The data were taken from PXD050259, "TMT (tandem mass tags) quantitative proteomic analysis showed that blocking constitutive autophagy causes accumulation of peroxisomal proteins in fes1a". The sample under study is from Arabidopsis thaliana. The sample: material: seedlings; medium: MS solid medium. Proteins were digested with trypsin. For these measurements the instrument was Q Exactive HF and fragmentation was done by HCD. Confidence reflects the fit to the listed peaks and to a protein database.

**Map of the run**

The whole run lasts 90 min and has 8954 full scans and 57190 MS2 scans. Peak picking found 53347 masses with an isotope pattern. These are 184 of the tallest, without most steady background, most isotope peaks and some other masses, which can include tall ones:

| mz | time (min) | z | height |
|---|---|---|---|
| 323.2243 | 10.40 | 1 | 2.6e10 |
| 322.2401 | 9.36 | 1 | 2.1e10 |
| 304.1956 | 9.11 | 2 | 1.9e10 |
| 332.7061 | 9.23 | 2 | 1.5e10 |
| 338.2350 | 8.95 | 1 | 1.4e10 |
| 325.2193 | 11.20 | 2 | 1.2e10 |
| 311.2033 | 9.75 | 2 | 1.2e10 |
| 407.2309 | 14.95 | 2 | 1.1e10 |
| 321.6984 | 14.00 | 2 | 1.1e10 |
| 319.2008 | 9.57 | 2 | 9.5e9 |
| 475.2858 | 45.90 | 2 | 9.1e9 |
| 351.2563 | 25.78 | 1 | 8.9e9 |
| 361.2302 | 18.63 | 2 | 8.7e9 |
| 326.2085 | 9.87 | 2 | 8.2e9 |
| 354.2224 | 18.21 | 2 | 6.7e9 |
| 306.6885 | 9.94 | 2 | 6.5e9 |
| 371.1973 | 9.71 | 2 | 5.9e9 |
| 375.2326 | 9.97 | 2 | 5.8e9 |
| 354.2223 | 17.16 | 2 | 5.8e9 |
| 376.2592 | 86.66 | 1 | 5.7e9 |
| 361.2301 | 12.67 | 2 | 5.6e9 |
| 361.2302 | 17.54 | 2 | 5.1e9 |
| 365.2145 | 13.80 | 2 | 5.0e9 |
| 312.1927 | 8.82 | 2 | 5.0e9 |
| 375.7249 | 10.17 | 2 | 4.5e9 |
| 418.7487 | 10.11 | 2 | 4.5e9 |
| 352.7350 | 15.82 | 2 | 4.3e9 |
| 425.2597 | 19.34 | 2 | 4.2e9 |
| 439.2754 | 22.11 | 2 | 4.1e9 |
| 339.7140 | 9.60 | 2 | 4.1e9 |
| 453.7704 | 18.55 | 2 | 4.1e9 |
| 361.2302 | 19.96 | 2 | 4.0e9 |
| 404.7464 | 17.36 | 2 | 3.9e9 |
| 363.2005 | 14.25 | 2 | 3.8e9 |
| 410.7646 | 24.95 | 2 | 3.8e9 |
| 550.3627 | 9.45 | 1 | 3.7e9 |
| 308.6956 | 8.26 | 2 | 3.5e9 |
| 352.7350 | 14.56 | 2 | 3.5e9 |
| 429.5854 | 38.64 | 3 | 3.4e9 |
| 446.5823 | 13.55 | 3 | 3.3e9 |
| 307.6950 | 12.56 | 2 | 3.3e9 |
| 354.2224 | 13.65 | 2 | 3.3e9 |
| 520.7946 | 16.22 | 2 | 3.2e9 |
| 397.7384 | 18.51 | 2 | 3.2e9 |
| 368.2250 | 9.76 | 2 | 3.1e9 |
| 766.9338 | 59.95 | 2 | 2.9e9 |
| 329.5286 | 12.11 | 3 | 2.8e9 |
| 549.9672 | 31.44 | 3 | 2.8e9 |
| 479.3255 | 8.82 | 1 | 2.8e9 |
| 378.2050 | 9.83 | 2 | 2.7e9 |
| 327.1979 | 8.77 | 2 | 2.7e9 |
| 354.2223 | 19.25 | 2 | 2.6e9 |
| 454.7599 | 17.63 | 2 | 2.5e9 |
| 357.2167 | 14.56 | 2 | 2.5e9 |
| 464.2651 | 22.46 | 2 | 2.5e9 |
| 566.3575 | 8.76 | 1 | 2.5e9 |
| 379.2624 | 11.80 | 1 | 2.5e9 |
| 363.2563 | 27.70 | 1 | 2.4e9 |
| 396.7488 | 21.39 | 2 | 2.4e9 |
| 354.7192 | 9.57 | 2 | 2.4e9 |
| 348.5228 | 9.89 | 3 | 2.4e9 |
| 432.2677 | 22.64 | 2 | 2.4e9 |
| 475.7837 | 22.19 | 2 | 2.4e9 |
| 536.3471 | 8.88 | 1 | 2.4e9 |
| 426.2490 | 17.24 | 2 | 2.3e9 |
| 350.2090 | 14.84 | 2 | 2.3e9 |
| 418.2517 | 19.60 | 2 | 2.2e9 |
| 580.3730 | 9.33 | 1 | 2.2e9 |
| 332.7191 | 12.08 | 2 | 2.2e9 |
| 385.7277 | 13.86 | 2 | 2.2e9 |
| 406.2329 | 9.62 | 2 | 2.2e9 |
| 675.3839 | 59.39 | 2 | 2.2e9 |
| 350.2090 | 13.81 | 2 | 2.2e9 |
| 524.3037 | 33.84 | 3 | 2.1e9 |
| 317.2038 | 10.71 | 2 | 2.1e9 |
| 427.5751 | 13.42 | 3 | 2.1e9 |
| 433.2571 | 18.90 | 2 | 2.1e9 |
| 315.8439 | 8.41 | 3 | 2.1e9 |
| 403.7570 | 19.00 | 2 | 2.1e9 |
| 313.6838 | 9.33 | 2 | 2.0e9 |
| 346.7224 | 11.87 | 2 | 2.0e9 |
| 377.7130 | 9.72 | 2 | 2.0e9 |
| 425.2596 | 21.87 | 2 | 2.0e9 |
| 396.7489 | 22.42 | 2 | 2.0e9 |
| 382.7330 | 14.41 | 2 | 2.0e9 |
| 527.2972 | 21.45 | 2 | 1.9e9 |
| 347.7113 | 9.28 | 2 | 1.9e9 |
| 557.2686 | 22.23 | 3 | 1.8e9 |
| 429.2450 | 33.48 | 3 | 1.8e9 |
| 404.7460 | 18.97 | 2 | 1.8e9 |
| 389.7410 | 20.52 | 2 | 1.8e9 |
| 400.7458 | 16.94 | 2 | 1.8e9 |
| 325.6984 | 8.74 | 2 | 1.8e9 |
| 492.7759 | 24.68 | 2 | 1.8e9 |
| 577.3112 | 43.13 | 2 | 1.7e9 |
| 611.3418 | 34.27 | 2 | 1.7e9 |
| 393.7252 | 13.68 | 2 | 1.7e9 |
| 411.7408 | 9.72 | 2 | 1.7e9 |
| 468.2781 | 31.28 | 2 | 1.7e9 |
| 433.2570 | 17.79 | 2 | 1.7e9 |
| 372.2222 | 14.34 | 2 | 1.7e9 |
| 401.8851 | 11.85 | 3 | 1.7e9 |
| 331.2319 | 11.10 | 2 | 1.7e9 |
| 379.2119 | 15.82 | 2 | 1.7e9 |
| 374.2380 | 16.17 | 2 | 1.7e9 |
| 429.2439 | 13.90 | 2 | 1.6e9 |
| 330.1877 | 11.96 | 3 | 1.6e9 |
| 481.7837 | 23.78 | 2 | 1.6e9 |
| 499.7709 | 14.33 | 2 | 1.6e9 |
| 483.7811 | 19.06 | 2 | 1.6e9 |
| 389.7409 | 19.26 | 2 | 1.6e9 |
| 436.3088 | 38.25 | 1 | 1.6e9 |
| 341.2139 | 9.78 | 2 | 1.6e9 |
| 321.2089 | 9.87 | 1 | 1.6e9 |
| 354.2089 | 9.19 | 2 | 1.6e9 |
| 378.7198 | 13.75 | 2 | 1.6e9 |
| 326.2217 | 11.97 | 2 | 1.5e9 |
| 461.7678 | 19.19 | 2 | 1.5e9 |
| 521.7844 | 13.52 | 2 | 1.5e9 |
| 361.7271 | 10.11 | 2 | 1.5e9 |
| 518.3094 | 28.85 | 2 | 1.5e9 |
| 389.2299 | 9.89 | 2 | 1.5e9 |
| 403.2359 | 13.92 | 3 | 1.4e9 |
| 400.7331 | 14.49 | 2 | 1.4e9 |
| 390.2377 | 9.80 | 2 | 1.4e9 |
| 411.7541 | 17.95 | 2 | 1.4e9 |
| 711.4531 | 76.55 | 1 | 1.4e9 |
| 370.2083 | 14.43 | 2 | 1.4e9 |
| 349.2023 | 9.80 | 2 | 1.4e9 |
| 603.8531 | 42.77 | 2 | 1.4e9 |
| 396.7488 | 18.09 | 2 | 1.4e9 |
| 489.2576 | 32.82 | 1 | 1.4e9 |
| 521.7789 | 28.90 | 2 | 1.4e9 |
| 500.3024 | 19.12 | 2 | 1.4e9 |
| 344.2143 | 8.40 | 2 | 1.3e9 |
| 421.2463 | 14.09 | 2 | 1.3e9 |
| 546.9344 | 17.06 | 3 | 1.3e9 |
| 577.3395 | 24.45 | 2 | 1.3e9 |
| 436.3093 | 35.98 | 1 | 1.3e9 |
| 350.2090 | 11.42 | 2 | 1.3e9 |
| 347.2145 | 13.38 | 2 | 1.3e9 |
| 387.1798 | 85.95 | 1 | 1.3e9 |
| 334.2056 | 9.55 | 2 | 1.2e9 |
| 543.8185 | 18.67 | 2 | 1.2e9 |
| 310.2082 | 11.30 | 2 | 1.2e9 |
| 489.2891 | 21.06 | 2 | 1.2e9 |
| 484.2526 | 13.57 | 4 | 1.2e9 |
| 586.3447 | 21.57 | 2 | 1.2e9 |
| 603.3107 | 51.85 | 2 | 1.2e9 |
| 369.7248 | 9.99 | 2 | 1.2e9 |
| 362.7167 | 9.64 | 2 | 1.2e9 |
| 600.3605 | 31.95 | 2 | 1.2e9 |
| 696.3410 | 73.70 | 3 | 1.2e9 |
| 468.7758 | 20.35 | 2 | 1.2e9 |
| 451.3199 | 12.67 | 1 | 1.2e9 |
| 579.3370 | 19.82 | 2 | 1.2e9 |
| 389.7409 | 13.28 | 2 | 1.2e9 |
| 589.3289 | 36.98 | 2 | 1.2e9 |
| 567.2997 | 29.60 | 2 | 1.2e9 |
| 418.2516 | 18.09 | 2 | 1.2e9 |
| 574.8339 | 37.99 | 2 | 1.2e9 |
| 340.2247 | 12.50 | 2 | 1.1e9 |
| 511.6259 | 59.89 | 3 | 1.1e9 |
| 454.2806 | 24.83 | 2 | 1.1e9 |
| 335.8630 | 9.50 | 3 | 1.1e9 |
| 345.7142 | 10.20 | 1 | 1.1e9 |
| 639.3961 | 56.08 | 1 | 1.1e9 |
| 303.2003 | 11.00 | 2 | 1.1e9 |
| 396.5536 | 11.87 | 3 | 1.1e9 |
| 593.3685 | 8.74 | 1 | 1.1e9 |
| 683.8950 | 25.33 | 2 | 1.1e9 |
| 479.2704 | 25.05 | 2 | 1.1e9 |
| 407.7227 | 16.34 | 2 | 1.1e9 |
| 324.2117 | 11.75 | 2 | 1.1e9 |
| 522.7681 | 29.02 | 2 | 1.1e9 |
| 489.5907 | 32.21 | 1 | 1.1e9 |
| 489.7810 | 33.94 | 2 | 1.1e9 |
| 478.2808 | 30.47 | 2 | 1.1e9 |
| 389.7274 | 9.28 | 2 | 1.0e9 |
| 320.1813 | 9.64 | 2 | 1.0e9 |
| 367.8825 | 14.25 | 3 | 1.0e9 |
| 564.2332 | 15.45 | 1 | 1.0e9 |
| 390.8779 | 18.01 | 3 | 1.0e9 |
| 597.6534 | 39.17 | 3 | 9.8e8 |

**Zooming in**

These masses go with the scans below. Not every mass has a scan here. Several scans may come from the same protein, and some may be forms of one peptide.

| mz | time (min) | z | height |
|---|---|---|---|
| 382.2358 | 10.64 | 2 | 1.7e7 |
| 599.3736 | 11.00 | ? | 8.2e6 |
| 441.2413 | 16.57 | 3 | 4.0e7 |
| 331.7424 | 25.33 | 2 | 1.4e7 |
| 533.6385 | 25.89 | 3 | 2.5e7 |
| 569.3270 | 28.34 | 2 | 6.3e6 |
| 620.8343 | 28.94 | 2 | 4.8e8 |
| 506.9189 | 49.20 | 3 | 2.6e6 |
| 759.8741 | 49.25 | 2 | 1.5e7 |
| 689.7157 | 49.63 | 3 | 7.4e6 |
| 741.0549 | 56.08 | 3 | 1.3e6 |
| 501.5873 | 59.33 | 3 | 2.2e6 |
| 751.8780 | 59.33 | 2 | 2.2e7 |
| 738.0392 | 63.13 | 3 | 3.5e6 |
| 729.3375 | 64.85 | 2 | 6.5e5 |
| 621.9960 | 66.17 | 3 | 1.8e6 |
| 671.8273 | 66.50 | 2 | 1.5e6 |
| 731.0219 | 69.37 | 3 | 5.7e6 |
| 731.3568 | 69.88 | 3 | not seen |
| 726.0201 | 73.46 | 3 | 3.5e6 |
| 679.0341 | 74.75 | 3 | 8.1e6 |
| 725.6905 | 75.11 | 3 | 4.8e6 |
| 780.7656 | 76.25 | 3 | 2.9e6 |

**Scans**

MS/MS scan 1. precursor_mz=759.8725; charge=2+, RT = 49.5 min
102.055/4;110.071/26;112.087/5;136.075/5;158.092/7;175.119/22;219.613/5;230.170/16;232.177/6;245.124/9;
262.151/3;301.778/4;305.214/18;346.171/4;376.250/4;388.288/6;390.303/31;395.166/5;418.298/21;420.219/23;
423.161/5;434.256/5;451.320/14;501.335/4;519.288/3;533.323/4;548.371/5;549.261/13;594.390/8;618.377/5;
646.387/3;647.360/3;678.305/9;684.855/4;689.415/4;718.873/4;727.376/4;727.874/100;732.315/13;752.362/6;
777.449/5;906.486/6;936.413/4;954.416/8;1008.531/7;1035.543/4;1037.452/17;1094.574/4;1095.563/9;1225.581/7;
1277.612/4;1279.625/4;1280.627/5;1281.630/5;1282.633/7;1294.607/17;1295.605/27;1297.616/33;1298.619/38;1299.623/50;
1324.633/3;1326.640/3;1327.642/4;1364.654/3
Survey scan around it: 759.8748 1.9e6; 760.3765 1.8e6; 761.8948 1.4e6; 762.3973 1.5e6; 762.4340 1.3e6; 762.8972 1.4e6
Top hit: (+304.21)-IM(+15.99)FEEEGTSR
Match probability: 99%
Source protein: Protein transport protein SEC31 homolog B (SEC31B, Q8L611)
Ion assignments:
- imm E, 102.055
- imm R-NH3, 112.087
- y1-NH3, 158.092
- y1, 175.119
- y2-NH3, 245.124
- y2, 262.151
- cleaved tag, 305.214
- y3-NH3, 346.171
- a1, 390.303
- b1, 418.298
- y4, 420.219
- b2-CH4SO, 501.335
- y5, 549.261
- y6, 678.305
- precursor-CH4SO²⁺, 727.874
- b4-CH4SO, 777.449
- b5-CH4SO, 906.486
- y8-H2O, 936.413
- y8, 954.416
- y9-CH4SO, 1037.452
- b9-CH4SO, 1280.627
- b9-CH4SO 13C, 1281.630
- b9-CH4SO 13C2, 1282.633

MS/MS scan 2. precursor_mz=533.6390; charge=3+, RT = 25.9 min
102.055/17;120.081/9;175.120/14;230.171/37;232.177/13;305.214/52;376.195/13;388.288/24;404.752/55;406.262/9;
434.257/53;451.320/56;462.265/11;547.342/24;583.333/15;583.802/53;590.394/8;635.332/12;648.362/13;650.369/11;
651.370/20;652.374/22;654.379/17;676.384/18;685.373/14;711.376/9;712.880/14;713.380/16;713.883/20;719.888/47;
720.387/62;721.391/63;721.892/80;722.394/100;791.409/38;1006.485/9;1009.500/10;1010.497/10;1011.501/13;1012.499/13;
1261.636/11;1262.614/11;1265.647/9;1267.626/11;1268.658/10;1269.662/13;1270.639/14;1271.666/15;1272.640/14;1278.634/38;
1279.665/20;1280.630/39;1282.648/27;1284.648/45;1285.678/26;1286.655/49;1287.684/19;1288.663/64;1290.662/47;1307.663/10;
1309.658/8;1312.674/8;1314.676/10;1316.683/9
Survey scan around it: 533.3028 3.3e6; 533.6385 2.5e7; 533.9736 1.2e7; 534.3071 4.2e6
Top hit: (+304.21)-EIEDNSRK(+304.21)
Match probability: 99%
Source protein: Protein transport protein SEC31 homolog B (SEC31B, Q8L611)
Ion assignments:
- imm E, 102.055
- cleaved tag, 305.214
- y4²⁺, 404.752
- a1, 406.262
- b1, 434.257
- y1, 451.320
- y5²⁺, 462.265
- b2, 547.342
- y7²⁺, 583.333
- y2-NH3, 590.394
- b3, 676.384
- b4, 791.409

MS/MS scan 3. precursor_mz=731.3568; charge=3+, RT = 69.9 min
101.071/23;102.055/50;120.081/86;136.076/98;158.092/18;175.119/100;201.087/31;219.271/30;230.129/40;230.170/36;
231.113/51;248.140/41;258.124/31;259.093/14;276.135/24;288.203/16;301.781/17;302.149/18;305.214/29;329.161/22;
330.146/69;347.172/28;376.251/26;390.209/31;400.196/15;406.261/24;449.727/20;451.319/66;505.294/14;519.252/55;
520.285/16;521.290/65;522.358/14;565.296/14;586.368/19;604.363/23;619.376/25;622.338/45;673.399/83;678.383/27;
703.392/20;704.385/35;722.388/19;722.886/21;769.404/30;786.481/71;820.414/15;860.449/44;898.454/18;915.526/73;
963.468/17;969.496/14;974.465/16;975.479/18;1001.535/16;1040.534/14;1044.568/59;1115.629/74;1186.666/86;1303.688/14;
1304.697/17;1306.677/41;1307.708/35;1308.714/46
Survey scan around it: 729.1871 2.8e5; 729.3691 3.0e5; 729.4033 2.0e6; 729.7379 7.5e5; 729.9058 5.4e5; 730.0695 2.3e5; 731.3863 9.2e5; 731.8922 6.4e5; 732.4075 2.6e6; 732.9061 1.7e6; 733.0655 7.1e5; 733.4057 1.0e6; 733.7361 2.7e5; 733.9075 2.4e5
Top hit: (+304.21)-TSEFEAAIENGDM(+15.99)TSLR with an M+1 precursor
Match probability: 95%
Source protein: Protein transport protein SEC31 homolog B (SEC31B, Q8L611)
Ion assignments:
- imm E, 102.055
- imm F, 120.081
- y1-NH3, 158.092
- y1, 175.119
- y4-NH3²⁺, 230.129
- y2, 288.203
- cleaved tag, 305.214
- b1, 406.261
- b3, 622.338
- b4, 769.404
- b5, 898.454
- b6, 969.496
- b7, 1040.534

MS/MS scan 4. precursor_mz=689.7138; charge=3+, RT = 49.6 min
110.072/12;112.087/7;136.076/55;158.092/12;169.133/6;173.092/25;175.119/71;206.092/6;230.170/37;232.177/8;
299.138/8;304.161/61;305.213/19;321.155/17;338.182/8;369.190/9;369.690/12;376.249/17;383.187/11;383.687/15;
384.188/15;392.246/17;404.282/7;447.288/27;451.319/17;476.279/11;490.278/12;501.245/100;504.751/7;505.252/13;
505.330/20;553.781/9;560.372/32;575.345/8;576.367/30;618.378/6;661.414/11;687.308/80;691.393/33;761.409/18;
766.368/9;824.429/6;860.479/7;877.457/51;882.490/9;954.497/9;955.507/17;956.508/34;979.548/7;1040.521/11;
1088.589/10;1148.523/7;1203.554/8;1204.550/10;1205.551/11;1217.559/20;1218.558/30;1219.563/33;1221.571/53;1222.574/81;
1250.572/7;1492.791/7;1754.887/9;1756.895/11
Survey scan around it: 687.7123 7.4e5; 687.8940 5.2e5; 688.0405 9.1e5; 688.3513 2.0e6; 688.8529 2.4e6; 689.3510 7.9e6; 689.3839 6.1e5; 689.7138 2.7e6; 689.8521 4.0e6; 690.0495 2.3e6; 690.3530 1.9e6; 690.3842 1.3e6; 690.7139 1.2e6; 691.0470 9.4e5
Top hit: (+304.21)-GNVGEVLDQK(+304.21)DER
Match probability: 99%
Source protein: ABC transporter E family member 2 (ABCE2, Q8LPJ4)
Ion assignments:
- imm R-NH3, 112.087
- y1-NH3, 158.092
- y1, 175.119
- y2, 304.161
- cleaved tag, 305.213
- b2, 476.279
- y5²⁺, 490.278
- b3, 575.345
- b5, 761.409
- b6, 860.479
- b11²⁺, 882.490
- y5, 979.548
- b8, 1088.589
- y10, 1492.791
Further peaks fit a co-eluting peptide: (+304.21)-SLADADYYR [z=2] - y2 338.182, y3 501.245, b2 505.330, b3 576.367, y5 687.308, b4 691.393, b6 877.457, b7 1040.521

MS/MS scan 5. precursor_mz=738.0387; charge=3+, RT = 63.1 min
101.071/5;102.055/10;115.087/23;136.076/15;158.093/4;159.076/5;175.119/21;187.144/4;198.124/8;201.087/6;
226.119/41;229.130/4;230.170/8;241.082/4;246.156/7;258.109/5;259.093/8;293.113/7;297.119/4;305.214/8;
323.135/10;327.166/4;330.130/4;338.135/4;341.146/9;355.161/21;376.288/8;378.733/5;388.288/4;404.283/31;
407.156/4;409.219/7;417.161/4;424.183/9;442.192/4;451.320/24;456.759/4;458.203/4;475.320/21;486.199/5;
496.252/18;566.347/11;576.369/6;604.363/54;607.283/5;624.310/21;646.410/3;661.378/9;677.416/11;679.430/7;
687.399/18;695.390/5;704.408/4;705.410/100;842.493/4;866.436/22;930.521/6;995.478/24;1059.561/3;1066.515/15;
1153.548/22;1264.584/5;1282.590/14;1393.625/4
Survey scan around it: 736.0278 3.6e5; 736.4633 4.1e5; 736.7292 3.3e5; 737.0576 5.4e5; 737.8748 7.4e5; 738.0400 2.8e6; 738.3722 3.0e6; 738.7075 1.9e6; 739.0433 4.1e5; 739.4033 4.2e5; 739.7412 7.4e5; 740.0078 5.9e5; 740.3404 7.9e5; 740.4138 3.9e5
Top hit: (+304.21)-VAETPQESAEEIQSYAR
Match probability: 99%
Source protein: ABC transporter E family member 2 (ABCE2, Q8LPJ4)
Ion assignments:
- imm Q, 101.071
- imm E, 102.055
- imm Y, 136.076
- y1-NH3, 158.093
- internal SA, 159.076
- y1, 175.119
- internal PQ-CO, 198.124
- internal AE, 201.087
- internal PQ, 226.119
- y2-NH3, 229.130
- internal EE-H2O, 241.082
- y2, 246.156
- internal QE, 258.109
- internal EE, 259.093
- cleaved tag, 305.214
- internal TPQ, 327.166
- internal AEE, 330.130
- internal PQE, 355.161
- a1, 376.288
- b1, 404.283
- y3, 409.219
- internal ESAE, 417.161
- internal PQES, 442.192
- b2, 475.320
- y4, 496.252
- a3, 576.369
- b3, 604.363
- y5-NH3, 607.283
- y5, 624.310
- a4, 677.416
- b4-H2O, 687.399
- b4, 705.410
- y7, 866.436
- b6, 930.521
- y8, 995.478
- b7, 1059.561
- y9, 1066.515
- y10, 1153.548
- y11-H2O, 1264.584
- y11, 1282.590
- y12-NH3, 1393.625

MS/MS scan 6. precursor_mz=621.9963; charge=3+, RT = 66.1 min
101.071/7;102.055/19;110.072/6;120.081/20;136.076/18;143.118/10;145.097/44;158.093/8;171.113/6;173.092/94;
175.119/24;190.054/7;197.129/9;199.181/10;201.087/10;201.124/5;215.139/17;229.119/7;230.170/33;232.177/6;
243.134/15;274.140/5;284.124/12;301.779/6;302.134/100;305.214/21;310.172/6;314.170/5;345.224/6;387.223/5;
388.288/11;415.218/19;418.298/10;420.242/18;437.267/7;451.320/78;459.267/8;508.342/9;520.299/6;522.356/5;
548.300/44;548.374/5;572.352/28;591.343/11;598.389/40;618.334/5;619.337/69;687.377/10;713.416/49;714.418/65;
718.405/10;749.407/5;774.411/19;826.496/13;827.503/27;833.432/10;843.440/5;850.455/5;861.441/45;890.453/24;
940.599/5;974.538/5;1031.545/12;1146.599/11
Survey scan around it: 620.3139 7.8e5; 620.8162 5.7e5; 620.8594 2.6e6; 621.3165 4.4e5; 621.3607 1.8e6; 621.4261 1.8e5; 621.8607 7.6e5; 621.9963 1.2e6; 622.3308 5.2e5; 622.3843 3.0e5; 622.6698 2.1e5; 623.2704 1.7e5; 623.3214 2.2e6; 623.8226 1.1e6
Top hit: (+304.21)-DQAVDGLSSDLNGIR
Match probability: 99%
Source protein: Protein transport protein SEC31 homolog B (SEC31B, Q8L611)
Ion assignments:
- imm Q, 101.071
- y1-NH3, 158.093
- y1, 175.119
- cleaved tag, 305.214
- y3, 345.224
- b1, 420.242
- y4, 459.267
- b2, 548.300
- y5, 572.352
- a3, 591.343
- b3, 619.337
- y6, 687.377
- b4, 718.405
- y7, 774.411
- b5, 833.432
- y8, 861.441
- b6, 890.453
- y10, 1031.545

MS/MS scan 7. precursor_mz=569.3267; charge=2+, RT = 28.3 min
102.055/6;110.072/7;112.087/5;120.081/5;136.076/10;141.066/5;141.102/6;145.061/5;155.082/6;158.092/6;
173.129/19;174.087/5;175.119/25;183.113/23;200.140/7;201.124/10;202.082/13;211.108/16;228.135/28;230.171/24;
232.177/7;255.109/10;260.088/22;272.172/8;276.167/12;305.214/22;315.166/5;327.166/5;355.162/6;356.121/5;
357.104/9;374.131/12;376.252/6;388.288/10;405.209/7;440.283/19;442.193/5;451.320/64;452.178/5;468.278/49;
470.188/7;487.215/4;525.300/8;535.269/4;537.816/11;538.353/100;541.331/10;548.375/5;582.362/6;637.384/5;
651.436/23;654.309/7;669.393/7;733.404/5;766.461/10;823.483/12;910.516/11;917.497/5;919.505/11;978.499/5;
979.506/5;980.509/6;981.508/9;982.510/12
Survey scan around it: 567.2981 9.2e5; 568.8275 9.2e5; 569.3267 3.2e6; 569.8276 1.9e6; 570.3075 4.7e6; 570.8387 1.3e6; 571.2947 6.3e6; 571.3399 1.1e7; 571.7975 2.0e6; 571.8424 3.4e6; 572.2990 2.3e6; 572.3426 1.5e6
Top hit: LNSGDISK(+304.21)
Match probability: 99%
Source protein: Protein transport protein SEC31 homolog B (SEC31B, Q8L611)
Ion assignments:
- a2, 200.140
- b2-NH3, 211.108
- b2, 228.135
- internal SGD, 260.088
- cleaved tag, 305.214
- b3, 315.166
- b4-NH3, 355.162
- internal NSGD, 374.131
- y1, 451.320
- b5-NH3, 470.188
- b5, 487.215
- y2, 538.353
- y3, 651.436
- y4, 766.461
- y5, 823.483
- y6, 910.516

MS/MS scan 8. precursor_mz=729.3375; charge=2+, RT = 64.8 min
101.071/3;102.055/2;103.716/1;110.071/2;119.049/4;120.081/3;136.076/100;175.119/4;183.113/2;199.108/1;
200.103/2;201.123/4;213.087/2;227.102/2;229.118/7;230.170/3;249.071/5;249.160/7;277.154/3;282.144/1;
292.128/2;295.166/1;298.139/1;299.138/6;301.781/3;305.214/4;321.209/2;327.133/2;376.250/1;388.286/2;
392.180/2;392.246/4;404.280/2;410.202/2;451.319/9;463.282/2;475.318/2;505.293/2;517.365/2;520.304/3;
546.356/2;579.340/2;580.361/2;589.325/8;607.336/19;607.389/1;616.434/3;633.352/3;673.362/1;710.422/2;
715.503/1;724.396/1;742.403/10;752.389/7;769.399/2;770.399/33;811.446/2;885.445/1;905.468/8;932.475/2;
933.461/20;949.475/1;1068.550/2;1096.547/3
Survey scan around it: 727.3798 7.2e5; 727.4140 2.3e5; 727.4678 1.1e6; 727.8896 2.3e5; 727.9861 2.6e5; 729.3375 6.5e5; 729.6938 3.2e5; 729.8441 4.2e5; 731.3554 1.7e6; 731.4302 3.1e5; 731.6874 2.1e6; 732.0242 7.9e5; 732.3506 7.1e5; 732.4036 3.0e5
Top hit: (+304.21)-SAGSYYYLDD
Match probability: 90%
Source protein: ABC transporter E family member 2 (ABCE2, Q8LPJ4)
Ion assignments:
- imm Y, 136.076
- internal LD-CO, 201.123
- internal LD, 229.118
- y2, 249.071
- internal YL-CO, 249.160
- internal YL, 277.154
- internal YY-CO, 299.138
- cleaved tag, 305.214
- internal YY, 327.133
- internal YLD, 392.180
- b1, 392.246
- b2, 463.282
- b3, 520.304
- a4, 579.340
- b4-H2O, 589.325
- b4, 607.336
- a5, 742.403
- b5-H2O, 752.389
- b5, 770.399
- a6, 905.468
- b6, 933.461

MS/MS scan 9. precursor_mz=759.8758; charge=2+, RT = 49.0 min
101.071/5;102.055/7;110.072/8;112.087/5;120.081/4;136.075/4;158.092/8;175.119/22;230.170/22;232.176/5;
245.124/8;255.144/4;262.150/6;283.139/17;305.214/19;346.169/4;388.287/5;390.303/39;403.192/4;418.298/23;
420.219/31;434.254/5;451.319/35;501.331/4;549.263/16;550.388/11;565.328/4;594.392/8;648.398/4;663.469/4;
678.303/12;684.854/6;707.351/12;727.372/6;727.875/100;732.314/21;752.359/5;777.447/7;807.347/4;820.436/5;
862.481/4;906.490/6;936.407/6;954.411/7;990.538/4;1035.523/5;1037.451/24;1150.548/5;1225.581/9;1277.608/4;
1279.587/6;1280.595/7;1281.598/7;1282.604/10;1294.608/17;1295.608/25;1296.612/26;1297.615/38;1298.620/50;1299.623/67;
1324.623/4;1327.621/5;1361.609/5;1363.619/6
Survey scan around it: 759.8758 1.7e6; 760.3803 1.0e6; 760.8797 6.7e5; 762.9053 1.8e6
Same precursor as scan 1. Recurring here: scan 1's b1, y1, y2, y4, y5, y6 and y8.
Top hit: (+304.21)-IM(+15.99)FEEEGTSR
Match probability: 99%
Source protein: Protein transport protein SEC31 homolog B (SEC31B, Q8L611)
Ion assignments:
- imm E, 102.055
- imm R-NH3, 112.087
- imm F, 120.081
- y1-NH3, 158.092
- y1, 175.119
- y2-NH3, 245.124
- y2, 262.150
- cleaved tag, 305.214
- y3-NH3, 346.169
- a1, 390.303
- y4-NH3, 403.192
- b1, 418.298
- y4, 420.219
- b2-CH4SO, 501.331
- y5, 549.263
- b2, 565.328
- b3-CH4SO, 648.398
- y6, 678.303
- precursor-CH4SO²⁺, 727.875
- b4-CH4SO, 777.447
- y7, 807.347
- b5-CH4SO, 906.490
- y8-H2O, 936.407
- y8, 954.411
- b6-CH4SO, 1035.523
- y9-CH4SO, 1037.451

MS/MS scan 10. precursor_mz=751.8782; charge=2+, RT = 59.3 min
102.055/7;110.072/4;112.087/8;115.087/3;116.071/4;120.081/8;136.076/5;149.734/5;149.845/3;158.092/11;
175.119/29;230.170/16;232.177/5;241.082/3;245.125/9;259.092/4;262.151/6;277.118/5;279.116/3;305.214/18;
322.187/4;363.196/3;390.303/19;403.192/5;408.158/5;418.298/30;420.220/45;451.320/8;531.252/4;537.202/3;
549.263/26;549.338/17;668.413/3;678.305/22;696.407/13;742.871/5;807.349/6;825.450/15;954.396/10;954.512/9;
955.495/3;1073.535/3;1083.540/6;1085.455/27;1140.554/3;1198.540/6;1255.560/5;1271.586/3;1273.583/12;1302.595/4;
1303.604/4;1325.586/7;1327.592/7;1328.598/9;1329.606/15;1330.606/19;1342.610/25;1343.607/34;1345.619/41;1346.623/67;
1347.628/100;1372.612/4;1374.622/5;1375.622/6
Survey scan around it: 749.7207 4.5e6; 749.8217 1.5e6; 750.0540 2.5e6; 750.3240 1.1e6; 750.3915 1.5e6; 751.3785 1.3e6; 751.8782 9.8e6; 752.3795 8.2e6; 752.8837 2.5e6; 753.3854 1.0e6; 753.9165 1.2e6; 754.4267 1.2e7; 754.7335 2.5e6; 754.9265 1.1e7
Compared with scan 1, the neutral mass is about 15.99 Da lighter. The peaks in common include that scan's b1, y1, y2, y4, y5 and y6.
Top hit: (+304.21)-IMFEEEGTSR
Match probability: 99%
Source protein: Protein transport protein SEC31 homolog B (SEC31B, Q8L611)
Ion assignments:
- imm E, 102.055
- imm R-NH3, 112.087
- imm F, 120.081
- y1-NH3, 158.092
- y1, 175.119
- y2-NH3, 245.125
- y2, 262.151
- cleaved tag, 305.214
- y3, 363.196
- a1, 390.303
- y4-NH3, 403.192
- internal MFE, 408.158
- b1, 418.298
- y4, 420.220
- y5-H2O, 531.252
- internal MFEE, 537.202
- y5, 549.263
- b2, 549.338
- a3, 668.413
- y6, 678.305
- b3, 696.407
- precursor-H2O²⁺, 742.871
- y7, 807.349
- b4, 825.450
- b6, 1083.540
- y9, 1085.455
- b7, 1140.554

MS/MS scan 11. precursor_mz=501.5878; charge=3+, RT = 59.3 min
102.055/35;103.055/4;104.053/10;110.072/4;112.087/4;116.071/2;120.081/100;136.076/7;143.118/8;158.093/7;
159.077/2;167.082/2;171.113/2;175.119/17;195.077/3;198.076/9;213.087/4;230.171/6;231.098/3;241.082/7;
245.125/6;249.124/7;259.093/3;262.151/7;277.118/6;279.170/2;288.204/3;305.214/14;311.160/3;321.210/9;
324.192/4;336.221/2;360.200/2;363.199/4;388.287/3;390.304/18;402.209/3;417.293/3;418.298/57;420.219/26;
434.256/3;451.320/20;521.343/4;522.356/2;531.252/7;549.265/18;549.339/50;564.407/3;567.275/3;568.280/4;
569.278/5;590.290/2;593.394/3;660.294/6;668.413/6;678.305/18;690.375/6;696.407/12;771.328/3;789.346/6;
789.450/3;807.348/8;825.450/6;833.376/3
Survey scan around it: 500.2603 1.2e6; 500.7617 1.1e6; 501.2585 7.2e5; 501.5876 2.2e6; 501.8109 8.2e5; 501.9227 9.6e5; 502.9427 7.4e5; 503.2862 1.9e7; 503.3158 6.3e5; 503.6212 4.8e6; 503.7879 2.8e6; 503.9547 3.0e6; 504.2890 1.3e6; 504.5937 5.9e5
Same neutral mass as scan 10, at another charge and at about the same time. The peaks in common include scan 10's b4, y1, y2, y3, y4, y5, y6 and y7.
Top hit: (+304.21)-IMFEEEGTSR
Match probability: 99%
Source protein: Protein transport protein SEC31 homolog B (SEC31B, Q8L611)
Ion assignments:
- imm E, 102.055
- imm M, 104.053
- imm R-NH3, 112.087
- imm F, 120.081
- y1-NH3, 158.093
- internal GT, 159.077
- y1, 175.119
- internal EE-CO, 231.098
- internal EE-H2O, 241.082
- y2-NH3, 245.125
- internal FE-CO, 249.124
- internal EE, 259.093
- y2, 262.151
- internal FE, 277.118
- cleaved tag, 305.214
- y3, 363.199
- a1, 390.304
- y4-H2O, 402.209
- b1, 418.298
- y4, 420.219
- a2, 521.343
- y5-H2O, 531.252
- y5, 549.265
- b2, 549.339
- y6-H2O, 660.294
- a3, 668.413
- y6, 678.305
- b3, 696.407
- y7, 807.348
- b4, 825.450

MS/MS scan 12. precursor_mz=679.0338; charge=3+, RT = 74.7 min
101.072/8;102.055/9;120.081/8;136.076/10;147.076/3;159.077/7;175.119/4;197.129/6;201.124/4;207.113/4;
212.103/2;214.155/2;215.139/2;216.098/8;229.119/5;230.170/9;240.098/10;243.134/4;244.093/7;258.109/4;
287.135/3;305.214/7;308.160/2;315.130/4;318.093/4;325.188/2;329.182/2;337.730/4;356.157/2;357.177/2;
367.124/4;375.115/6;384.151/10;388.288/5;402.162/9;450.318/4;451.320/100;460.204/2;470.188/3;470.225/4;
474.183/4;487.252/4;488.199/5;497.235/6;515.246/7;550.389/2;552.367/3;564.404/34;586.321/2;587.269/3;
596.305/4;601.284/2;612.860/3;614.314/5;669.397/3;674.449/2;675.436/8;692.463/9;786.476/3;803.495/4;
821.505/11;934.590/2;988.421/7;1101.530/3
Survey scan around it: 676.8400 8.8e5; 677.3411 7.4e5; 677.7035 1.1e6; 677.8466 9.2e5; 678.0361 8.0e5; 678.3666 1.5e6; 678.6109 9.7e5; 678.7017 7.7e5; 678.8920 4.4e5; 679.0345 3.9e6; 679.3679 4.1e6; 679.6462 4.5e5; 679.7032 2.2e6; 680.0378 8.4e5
Top hit: SAGADIVGSDDLIEQIK(+304.21)
Match probability: 99%
Source protein: Large ribosomal subunit protein uL1c (RPL1, Q9LY66)
Ion assignments:
- imm Q, 101.072
- imm E, 102.055
- b2, 159.077
- internal DI-CO, 201.124
- internal IE-CO, 215.139
- b3, 216.098
- internal DI, 229.119
- internal EQ-H2O, 240.098
- internal IE, 243.134
- internal GAD, 244.093
- internal EQ, 258.109
- b4, 287.135
- cleaved tag, 305.214
- internal AGAD, 315.130
- internal SDD, 318.093
- internal GADI, 357.177
- internal GSDD, 375.115
- b5-H2O, 384.151
- b5, 402.162
- y1, 451.320
- a6, 487.252
- b6-H2O, 497.235
- b6, 515.246
- y2, 564.404
- a7, 586.321
- b7-H2O, 596.305
- b7, 614.314
- y3-H2O, 674.449
- y3-NH3, 675.436
- y3, 692.463
- y4-H2O, 803.495
- y4, 821.505
- y5, 934.590
- b11, 988.421

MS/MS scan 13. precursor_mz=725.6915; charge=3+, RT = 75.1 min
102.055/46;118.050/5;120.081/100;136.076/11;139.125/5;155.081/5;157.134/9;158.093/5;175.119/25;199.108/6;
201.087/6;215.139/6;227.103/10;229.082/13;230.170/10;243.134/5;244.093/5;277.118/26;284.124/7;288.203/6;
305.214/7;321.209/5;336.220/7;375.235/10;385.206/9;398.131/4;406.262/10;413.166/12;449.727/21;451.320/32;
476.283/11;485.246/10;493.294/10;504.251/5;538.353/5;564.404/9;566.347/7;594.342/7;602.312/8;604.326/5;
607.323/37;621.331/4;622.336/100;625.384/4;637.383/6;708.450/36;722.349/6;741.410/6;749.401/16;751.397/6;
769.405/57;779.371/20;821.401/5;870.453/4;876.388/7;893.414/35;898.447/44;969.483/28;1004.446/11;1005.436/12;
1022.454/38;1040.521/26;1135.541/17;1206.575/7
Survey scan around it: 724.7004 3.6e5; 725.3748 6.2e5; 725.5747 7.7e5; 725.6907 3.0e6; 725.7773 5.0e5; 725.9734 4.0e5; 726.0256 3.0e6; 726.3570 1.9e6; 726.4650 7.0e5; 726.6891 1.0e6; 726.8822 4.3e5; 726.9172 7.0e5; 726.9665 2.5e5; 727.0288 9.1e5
Top hit: (+304.21)-TSEFEAAIENGDMTSLR
Match probability: 99%
Source protein: Protein transport protein SEC31 homolog B (SEC31B, Q8L611)
Ion assignments:
- imm E, 102.055
- imm F, 120.081
- y1-NH3, 158.093
- y1, 175.119
- internal EA, 201.087
- internal IE-CO, 215.139
- internal IE, 243.134
- internal EN, 244.093
- internal EF, 277.118
- y2, 288.203
- cleaved tag, 305.214
- y3, 375.235
- internal EAAI, 385.206
- b1, 406.262
- y4, 476.283
- b2, 493.294
- a3, 594.342
- b3-H2O, 604.326
- y5, 607.323
- b3, 622.336
- y6, 722.349
- a4, 741.410
- b4-H2O, 751.397
- b4, 769.405
- y7, 779.371
- a5, 870.453
- y8-NH3, 876.388
- y8, 893.414
- b5, 898.447
- b6, 969.483
- y9-H2O, 1004.446
- y9-NH3, 1005.436
- y9, 1022.454
- b7, 1040.521
- y10, 1135.541
- y11, 1206.575

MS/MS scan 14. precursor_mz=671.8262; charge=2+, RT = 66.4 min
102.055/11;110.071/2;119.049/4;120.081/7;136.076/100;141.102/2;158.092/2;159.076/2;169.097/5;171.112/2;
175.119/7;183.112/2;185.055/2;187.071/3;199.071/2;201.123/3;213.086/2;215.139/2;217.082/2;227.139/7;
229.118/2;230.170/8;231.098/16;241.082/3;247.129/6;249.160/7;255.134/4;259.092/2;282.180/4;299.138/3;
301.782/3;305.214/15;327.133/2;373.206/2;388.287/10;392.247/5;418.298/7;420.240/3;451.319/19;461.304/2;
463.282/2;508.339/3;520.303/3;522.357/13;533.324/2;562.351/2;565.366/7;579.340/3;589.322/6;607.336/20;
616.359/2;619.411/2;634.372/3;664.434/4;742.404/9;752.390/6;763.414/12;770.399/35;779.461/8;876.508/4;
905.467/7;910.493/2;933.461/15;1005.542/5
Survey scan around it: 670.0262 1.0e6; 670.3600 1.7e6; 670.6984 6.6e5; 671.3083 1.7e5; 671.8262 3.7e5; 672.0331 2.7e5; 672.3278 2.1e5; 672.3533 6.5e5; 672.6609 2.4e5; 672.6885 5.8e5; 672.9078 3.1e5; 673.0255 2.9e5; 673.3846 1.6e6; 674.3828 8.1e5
Relative to scan 8, this peptide measures about 115.02 Da lighter. The peaks in common include that scan's b1, b2, b3, b4, b5 and b6.
Top hit: (+304.21)-SAGSYYYLD
Match probability: 99%
Source protein: ABC transporter E family member 2 (ABCE2, Q8LPJ4)
Ion assignments:
- imm Y, 136.076
- y2-H2O, 229.118
- y2, 247.129
- internal YY-CO, 299.138
- cleaved tag, 305.214
- internal YY, 327.133
- b1, 392.247
- b2, 463.282
- b3, 520.303
- a4, 579.340
- b4-H2O, 589.322
- b4, 607.336
- a5, 742.404
- b5-H2O, 752.390
- b5, 770.399
- a6, 905.467
- b6, 933.461

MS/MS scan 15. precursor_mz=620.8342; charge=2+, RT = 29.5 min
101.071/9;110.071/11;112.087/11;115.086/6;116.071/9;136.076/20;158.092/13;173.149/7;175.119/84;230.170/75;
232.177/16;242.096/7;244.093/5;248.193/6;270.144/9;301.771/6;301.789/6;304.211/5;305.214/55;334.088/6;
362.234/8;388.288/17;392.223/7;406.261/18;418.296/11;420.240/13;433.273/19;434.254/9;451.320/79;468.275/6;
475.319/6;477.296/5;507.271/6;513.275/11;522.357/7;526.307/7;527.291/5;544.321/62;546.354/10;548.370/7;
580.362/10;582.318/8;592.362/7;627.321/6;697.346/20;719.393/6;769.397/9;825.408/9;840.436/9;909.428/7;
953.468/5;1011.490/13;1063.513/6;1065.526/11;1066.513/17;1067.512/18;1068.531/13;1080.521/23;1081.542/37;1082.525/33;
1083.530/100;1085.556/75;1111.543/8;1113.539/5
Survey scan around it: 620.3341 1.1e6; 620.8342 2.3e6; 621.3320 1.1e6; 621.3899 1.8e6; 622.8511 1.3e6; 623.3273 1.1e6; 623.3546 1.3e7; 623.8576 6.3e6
Top hit: (+304.21)-YNDQQLR
Match probability: 99%
Source protein: Large ribosomal subunit protein uL1c (RPL1, Q9LY66)
Ion assignments:
- imm Q, 101.071
- imm R-NH3, 112.087
- imm Y, 136.076
- y1-NH3, 158.092
- y1, 175.119
- cleaved tag, 305.214
- b1, 468.275
- y4-H2O, 526.307
- y4-NH3, 527.291
- y4, 544.321
- b2, 582.318
- b3, 697.346
- b4, 825.408
- b5, 953.468

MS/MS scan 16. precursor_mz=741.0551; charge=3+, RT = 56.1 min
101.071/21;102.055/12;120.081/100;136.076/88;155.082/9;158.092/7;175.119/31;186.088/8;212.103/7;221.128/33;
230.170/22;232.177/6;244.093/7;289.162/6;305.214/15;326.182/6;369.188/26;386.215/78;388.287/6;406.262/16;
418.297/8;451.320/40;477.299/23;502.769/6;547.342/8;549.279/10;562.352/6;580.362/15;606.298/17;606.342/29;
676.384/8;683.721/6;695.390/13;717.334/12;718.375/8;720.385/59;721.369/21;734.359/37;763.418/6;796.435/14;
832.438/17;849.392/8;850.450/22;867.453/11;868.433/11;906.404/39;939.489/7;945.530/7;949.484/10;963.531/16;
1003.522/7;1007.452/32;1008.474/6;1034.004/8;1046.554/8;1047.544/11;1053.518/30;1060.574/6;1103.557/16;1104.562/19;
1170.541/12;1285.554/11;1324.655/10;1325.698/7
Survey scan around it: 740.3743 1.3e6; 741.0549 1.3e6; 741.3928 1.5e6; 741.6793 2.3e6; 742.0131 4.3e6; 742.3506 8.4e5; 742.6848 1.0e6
Top hit: (+304.21)-LEESSLYGNQTDEK(+304.21)
Match probability: 99%
Source protein: ZFYVE26-like TPR repeats domain-containing protein (C24_LOCUS8816, A0A5S9X165)
Ion assignments:
- imm Q, 101.071
- imm E, 102.055
- imm Y, 136.076
- cleaved tag, 305.214
- b1, 418.297
- y1, 451.320
- b2, 547.342
- y2-H2O, 562.352
- y2, 580.362
- b3, 676.384
- y3, 695.390
- b4, 763.418
- y4, 796.435
- b5-H2O, 832.438
- b5, 850.450
- b6-H2O, 945.530
- b6, 963.531

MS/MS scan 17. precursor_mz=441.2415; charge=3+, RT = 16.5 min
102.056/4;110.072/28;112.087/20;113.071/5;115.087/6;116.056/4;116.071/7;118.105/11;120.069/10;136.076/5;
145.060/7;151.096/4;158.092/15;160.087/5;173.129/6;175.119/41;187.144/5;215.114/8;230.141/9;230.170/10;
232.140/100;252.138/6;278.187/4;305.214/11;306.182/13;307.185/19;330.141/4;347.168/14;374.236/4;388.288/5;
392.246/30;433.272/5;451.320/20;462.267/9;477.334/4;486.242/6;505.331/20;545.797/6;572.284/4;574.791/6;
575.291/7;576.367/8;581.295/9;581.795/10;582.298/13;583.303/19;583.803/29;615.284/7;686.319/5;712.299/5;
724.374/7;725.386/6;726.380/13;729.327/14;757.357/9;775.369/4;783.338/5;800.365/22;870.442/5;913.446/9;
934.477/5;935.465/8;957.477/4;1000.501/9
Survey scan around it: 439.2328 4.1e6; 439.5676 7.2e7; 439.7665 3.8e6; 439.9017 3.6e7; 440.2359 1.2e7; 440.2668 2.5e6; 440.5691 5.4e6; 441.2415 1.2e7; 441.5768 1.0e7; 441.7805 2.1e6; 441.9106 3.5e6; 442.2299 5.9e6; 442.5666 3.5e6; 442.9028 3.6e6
Top hit: (+304.21)-SLANERDGR
Match probability: 99%
Source protein: Protein transport protein SEC31 homolog B (SEC31B, Q8L611)
Ion assignments:
- imm E, 102.056
- imm R-NH3, 112.087
- y1-NH3, 158.092
- y1, 175.119
- y2-NH3, 215.114
- y2, 232.140
- y4²⁺, 252.138
- cleaved tag, 305.214
- y3-NH3, 330.141
- y3, 347.168
- b1, 392.246
- a2, 477.334
- y4-NH3, 486.242
- b2, 505.331
- b7²⁺, 545.797
- b3, 576.367
- y5-NH3, 615.284
- y6-NH3, 729.327
- y7-NH3, 800.365
- y8-NH3, 913.446

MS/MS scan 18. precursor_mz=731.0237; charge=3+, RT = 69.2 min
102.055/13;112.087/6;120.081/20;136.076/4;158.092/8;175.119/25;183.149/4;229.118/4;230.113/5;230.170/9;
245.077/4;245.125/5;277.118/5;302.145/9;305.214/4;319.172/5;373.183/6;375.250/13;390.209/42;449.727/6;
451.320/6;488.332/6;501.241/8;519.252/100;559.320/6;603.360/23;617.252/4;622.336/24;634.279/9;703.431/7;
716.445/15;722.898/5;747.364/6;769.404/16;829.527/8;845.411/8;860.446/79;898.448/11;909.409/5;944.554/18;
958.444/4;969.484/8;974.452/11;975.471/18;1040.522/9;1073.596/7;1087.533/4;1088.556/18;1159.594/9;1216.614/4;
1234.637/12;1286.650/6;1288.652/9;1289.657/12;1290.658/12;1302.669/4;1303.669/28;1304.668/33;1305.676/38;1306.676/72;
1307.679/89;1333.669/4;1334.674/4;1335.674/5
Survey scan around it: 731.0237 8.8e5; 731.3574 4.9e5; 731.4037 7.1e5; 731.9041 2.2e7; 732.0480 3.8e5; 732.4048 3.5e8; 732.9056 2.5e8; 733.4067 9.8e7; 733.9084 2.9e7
Relative to scan 13, this peptide measures about 16.00 Da heavier. Recurring here: that scan's b3, b4, b5, b6, b7 and y1. Shifted by that mass: scan 13's y8 to 909.409.
Top hit: (+304.21)-TSEFEAAIENGDM(+15.99)TSLR
Match probability: 90%
Source protein: Protein transport protein SEC31 homolog B (SEC31B, Q8L611)
Ion assignments:
- imm E, 102.055
- imm R-NH3, 112.087
- imm F, 120.081
- y1-NH3, 158.092
- y1, 175.119
- cleaved tag, 305.214
- y5-CH4SO, 559.320
- b3, 622.336
- b4, 769.404
- y8-CH4SO, 845.411
- b5, 898.448
- y8, 909.409
- b6, 969.484
- y9-CH4SO, 974.452
- b7, 1040.522
- y10-CH4SO, 1087.533

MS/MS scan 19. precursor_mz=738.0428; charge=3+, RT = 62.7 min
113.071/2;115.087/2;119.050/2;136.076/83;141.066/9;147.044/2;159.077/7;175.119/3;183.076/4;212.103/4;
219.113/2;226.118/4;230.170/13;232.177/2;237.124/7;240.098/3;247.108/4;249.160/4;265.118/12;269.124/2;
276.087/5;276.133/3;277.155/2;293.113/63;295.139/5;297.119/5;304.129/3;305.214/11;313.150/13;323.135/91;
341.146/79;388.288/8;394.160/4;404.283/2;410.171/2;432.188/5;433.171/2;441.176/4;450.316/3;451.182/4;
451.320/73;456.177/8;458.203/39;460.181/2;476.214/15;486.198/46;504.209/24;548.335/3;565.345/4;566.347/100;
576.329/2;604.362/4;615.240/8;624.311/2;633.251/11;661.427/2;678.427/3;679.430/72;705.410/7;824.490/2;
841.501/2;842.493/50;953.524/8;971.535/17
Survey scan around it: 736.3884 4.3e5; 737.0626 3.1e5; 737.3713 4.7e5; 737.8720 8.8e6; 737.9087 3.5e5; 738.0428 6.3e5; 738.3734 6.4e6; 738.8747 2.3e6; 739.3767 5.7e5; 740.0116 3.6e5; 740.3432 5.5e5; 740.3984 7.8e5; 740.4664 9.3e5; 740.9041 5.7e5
The same precursor as scan 5 and at about the same time. Shared peaks include that scan's b1, b3, b4, y1 and y5.
Top hit: (+304.21)-VAETPQESAEEIQSYAR
Match probability: 90%
Source protein: ABC transporter E family member 2 (ABCE2, Q8LPJ4)
Ion assignments:
- imm Y, 136.076
- y1, 175.119
- cleaved tag, 305.214
- b1, 404.283
- b3, 604.362
- y5, 624.311
- b4, 705.410

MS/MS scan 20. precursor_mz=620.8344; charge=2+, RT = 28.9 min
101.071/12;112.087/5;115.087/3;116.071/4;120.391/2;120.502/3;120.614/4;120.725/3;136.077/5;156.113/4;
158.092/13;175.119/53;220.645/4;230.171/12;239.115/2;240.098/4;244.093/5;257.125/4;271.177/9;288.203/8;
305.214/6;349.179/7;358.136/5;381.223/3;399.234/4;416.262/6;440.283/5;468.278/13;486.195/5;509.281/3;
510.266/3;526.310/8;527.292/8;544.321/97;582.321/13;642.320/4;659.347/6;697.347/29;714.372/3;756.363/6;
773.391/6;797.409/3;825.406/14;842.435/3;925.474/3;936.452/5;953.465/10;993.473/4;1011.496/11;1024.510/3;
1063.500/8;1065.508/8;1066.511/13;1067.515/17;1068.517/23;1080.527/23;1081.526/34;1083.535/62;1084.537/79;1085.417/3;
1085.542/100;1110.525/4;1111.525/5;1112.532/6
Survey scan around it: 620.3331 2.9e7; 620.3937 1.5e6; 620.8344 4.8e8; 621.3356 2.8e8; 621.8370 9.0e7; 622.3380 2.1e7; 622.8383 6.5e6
Same precursor as scan 15. The peaks in common include scan 15's b1, b2, b3, b4, b5, y1 and y4.
Top hit: (+304.21)-YNDQQLR
Match probability: 99%
Source protein: Large ribosomal subunit protein uL1c (RPL1, Q9LY66)
Ion assignments:
- imm Q, 101.071
- imm R-NH3, 112.087
- imm Y, 136.077
- y1-NH3, 158.092
- y1, 175.119
- y2-NH3, 271.177
- y2, 288.203
- cleaved tag, 305.214
- internal NDQ, 358.136
- y3-NH3, 399.234
- y3, 416.262
- a1, 440.283
- b1, 468.278
- internal NDQQ, 486.195
- y4-H2O, 526.310
- y4-NH3, 527.292
- y4, 544.321
- b2, 582.321
- y5-NH3, 642.320
- y5, 659.347
- b3, 697.347
- y6-NH3, 756.363
- y6, 773.391
- a4, 797.409
- b4, 825.406
- a5, 925.474
- b5, 953.465

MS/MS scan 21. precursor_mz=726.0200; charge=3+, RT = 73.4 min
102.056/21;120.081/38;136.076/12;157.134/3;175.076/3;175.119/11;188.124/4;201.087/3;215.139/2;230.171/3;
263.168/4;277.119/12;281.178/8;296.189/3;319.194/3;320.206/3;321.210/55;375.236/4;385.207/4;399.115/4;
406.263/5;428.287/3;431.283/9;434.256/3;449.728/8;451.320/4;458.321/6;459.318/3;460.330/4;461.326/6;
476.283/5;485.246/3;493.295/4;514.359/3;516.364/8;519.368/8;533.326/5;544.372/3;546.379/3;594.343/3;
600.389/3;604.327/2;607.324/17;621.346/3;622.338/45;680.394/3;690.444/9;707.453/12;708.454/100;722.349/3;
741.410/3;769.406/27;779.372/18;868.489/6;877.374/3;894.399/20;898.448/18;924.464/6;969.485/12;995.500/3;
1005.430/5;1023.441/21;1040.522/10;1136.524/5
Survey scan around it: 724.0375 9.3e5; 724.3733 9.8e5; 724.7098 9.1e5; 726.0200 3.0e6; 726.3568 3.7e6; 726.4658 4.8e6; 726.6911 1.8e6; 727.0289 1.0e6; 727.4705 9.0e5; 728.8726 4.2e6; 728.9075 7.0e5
Against scan 13, this peptide measures about 0.99 Da heavier. The peaks in common include scan 13's b6, b7, y1, y3, y4, y5, y6 and y7. Shifted by that mass: that scan's y8 to 894.399, y9 to 1023.441, y10 to 1136.524.
Top hit: (+304.21)-TSEFEAAIEN(+0.98)GDMTSLR
Match probability: 99%
Source protein: Protein transport protein SEC31 homolog B (SEC31B, Q8L611)
Ion assignments:
- imm E, 102.056
- imm F, 120.081
- y1, 175.119
- y3²⁺, 188.124
- internal EA, 201.087
- internal EF, 277.119
- y3, 375.236
- internal EAAI, 385.207
- b1, 406.263
- y4, 476.283
- b2, 493.295
- a3, 594.343
- b3-H2O, 604.327
- y5, 607.324
- b3, 622.338
- y6, 722.349
- a4, 741.410
- b4, 769.406
- y7, 779.372
- y8-NH3, 877.374
- y8, 894.399
- b5, 898.448
- b6, 969.485
- y9-H2O, 1005.430
- y9, 1023.441
- b7, 1040.522
- y10, 1136.524

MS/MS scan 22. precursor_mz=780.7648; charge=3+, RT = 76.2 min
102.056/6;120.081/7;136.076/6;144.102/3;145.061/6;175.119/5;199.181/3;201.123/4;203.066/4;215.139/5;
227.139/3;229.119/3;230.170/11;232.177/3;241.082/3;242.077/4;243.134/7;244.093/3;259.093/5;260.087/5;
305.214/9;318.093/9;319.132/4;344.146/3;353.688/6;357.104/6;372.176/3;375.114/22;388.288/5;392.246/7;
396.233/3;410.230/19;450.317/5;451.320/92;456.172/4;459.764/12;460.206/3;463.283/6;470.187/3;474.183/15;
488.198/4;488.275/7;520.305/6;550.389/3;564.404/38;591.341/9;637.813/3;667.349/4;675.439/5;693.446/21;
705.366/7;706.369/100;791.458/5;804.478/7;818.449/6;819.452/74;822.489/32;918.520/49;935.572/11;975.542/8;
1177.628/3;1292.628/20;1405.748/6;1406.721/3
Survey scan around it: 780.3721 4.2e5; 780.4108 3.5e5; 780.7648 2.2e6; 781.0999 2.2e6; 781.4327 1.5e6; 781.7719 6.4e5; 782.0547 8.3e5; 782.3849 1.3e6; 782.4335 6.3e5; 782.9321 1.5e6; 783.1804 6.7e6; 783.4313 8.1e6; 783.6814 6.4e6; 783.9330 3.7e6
Top hit: (+304.21)-SAGADIVGSDDLIEQ(+0.98)IK(+304.21)
Match probability: 99%
Source protein: Large ribosomal subunit protein uL1c (RPL1, Q9LY66)
Ion assignments:
- imm E, 102.056
- internal GS, 145.061
- internal DI-CO, 201.123
- internal SD, 203.066
- internal IE-CO, 215.139
- internal DI, 229.119
- internal EQ(+0.98)-H2O, 241.082
- internal GSD-H2O, 242.077
- internal IE, 243.134
- internal GAD, 244.093
- internal EQ(+0.98), 259.093
- internal GSD, 260.087
- cleaved tag, 305.214
- internal SDD, 318.093
- internal DDL, 344.146
- internal IEQ(+0.98), 372.176
- internal GSDD, 375.114
- b1, 392.246
- y1, 451.320
- b2, 463.283
- b3, 520.305
- y2, 564.404
- b4, 591.341
- y3-H2O, 675.439
- y3, 693.446
- b5, 706.369
- a6, 791.458
- y4-H2O, 804.478
- b6, 819.452
- y4, 822.489
- b7, 918.520
- y5, 935.572
- b8, 975.542
- b11, 1292.628
- y10-NH3, 1405.748

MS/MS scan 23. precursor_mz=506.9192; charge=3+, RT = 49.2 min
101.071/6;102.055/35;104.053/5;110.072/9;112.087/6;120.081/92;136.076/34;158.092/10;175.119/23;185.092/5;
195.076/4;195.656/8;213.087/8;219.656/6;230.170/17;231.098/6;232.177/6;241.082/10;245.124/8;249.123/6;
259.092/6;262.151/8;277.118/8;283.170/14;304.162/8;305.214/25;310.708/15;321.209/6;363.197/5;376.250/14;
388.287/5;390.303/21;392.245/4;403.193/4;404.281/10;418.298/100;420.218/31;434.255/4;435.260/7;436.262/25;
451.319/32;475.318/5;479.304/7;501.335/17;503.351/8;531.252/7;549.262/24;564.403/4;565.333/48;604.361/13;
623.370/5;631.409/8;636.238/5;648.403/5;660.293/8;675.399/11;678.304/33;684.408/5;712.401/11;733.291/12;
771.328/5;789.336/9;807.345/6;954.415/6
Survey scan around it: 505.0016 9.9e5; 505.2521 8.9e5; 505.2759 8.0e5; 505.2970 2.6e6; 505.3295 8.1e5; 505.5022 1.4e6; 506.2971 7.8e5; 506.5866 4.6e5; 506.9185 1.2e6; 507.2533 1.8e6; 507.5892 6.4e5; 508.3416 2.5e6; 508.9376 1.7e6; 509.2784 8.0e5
Same neutral mass as scan 9, at another charge and at about the same time. Shared peaks include scan 9's b2, y1, y2, y4, y5, y6, y7 and y8.
Top hit: (+304.21)-IM(+15.99)FEEEGTSR
Match probability: 99%
Source protein: Protein transport protein SEC31 homolog B (SEC31B, Q8L611)
Ion assignments:
- imm E, 102.055
- imm M, 104.053
- imm R-NH3, 112.087
- imm F, 120.081
- y1-NH3, 158.092
- y1, 175.119
- internal EE-CO, 231.098
- internal EE-H2O, 241.082
- y2-NH3, 245.124
- internal FE-CO, 249.123
- internal EE, 259.092
- y2, 262.151
- internal FE, 277.118
- cleaved tag, 305.214
- y3, 363.197
- a1, 390.303
- y4-NH3, 403.193
- b1, 418.298
- y4, 420.218
- b2-CH4SO, 501.335
- y5-H2O, 531.252
- y5, 549.262
- b2, 565.333
- b3-CH4SO, 648.403
- y6-H2O, 660.293
- y6, 678.304
- a3, 684.408
- b3, 712.401
- y7-H2O, 789.336
- y7, 807.345
- y8, 954.415

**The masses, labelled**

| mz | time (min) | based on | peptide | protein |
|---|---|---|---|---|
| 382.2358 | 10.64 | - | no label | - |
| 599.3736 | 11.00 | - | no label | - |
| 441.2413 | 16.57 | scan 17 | (+304.21)-SLANERDGR | SEC31B |
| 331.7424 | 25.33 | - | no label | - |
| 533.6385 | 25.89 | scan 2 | (+304.21)-EIEDNSRK(+304.21) | SEC31B |
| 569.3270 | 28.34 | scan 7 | LNSGDISK(+304.21) | SEC31B |
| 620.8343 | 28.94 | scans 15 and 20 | (+304.21)-YNDQQLR | RPL1 |
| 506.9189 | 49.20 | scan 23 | (+304.21)-IM(+15.99)FEEEGTSR | SEC31B |
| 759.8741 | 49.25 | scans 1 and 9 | (+304.21)-IM(+15.99)FEEEGTSR | SEC31B |
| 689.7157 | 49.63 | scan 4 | (+304.21)-GNVGEVLDQK(+304.21)DER | ABCE2 |
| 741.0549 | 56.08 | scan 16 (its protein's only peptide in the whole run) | (+304.21)-LEESSLYGNQTDEK(+304.21) | ZFYVE26-like TPR repeats domain-containing protein (A0A5S9X165) (rests on one peptide) |
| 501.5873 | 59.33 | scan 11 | (+304.21)-IMFEEEGTSR | SEC31B |
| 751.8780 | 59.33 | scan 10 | (+304.21)-IMFEEEGTSR | SEC31B |
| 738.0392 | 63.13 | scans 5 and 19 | (+304.21)-VAETPQESAEEIQSYAR | ABCE2 |
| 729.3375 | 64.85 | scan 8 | (+304.21)-SAGSYYYLDD | ABCE2 |
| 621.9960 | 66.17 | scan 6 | (+304.21)-DQAVDGLSSDLNGIR | SEC31B |
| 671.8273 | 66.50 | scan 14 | (+304.21)-SAGSYYYLD | ABCE2 |
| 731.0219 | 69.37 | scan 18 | (+304.21)-TSEFEAAIENGDM(+15.99)TSLR | SEC31B |
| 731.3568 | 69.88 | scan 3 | (+304.21)-TSEFEAAIENGDM(+15.99)TSLR with an M+1 precursor | SEC31B |
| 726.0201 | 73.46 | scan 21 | (+304.21)-TSEFEAAIEN(+0.98)GDMTSLR | SEC31B |
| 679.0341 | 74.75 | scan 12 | SAGADIVGSDDLIEQIK(+304.21) | RPL1 |
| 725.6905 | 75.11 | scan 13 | (+304.21)-TSEFEAAIENGDMTSLR | SEC31B |
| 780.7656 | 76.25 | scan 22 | (+304.21)-SAGADIVGSDDLIEQ(+0.98)IK(+304.21) | RPL1 |

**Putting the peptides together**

- Scans 1, 2, 3, 6, 7, 9, 10, 11, 13, 17, 18, 21 and 23: 6 peptides of Protein transport protein SEC31 homolog B (SEC31B, Q8L611). These scans cover residues 408-424, 448-457, 474-488, 700-708, 1027-1034 and 1042-1049 of its 1104 residues.
- Scans 4, 5, 8, 14 and 19: 4 peptides of ABC transporter E family member 2 (ABCE2, Q8LPJ4). These scans cover residues 182-194, 333-349 and 596-605 of its 605 residues.
- Scans 12, 15, 20 and 22: 2 peptides of Large ribosomal subunit protein uL1c (RPL1, Q9LY66). These scans cover residues 162-168 and 197-213 of its 346 residues.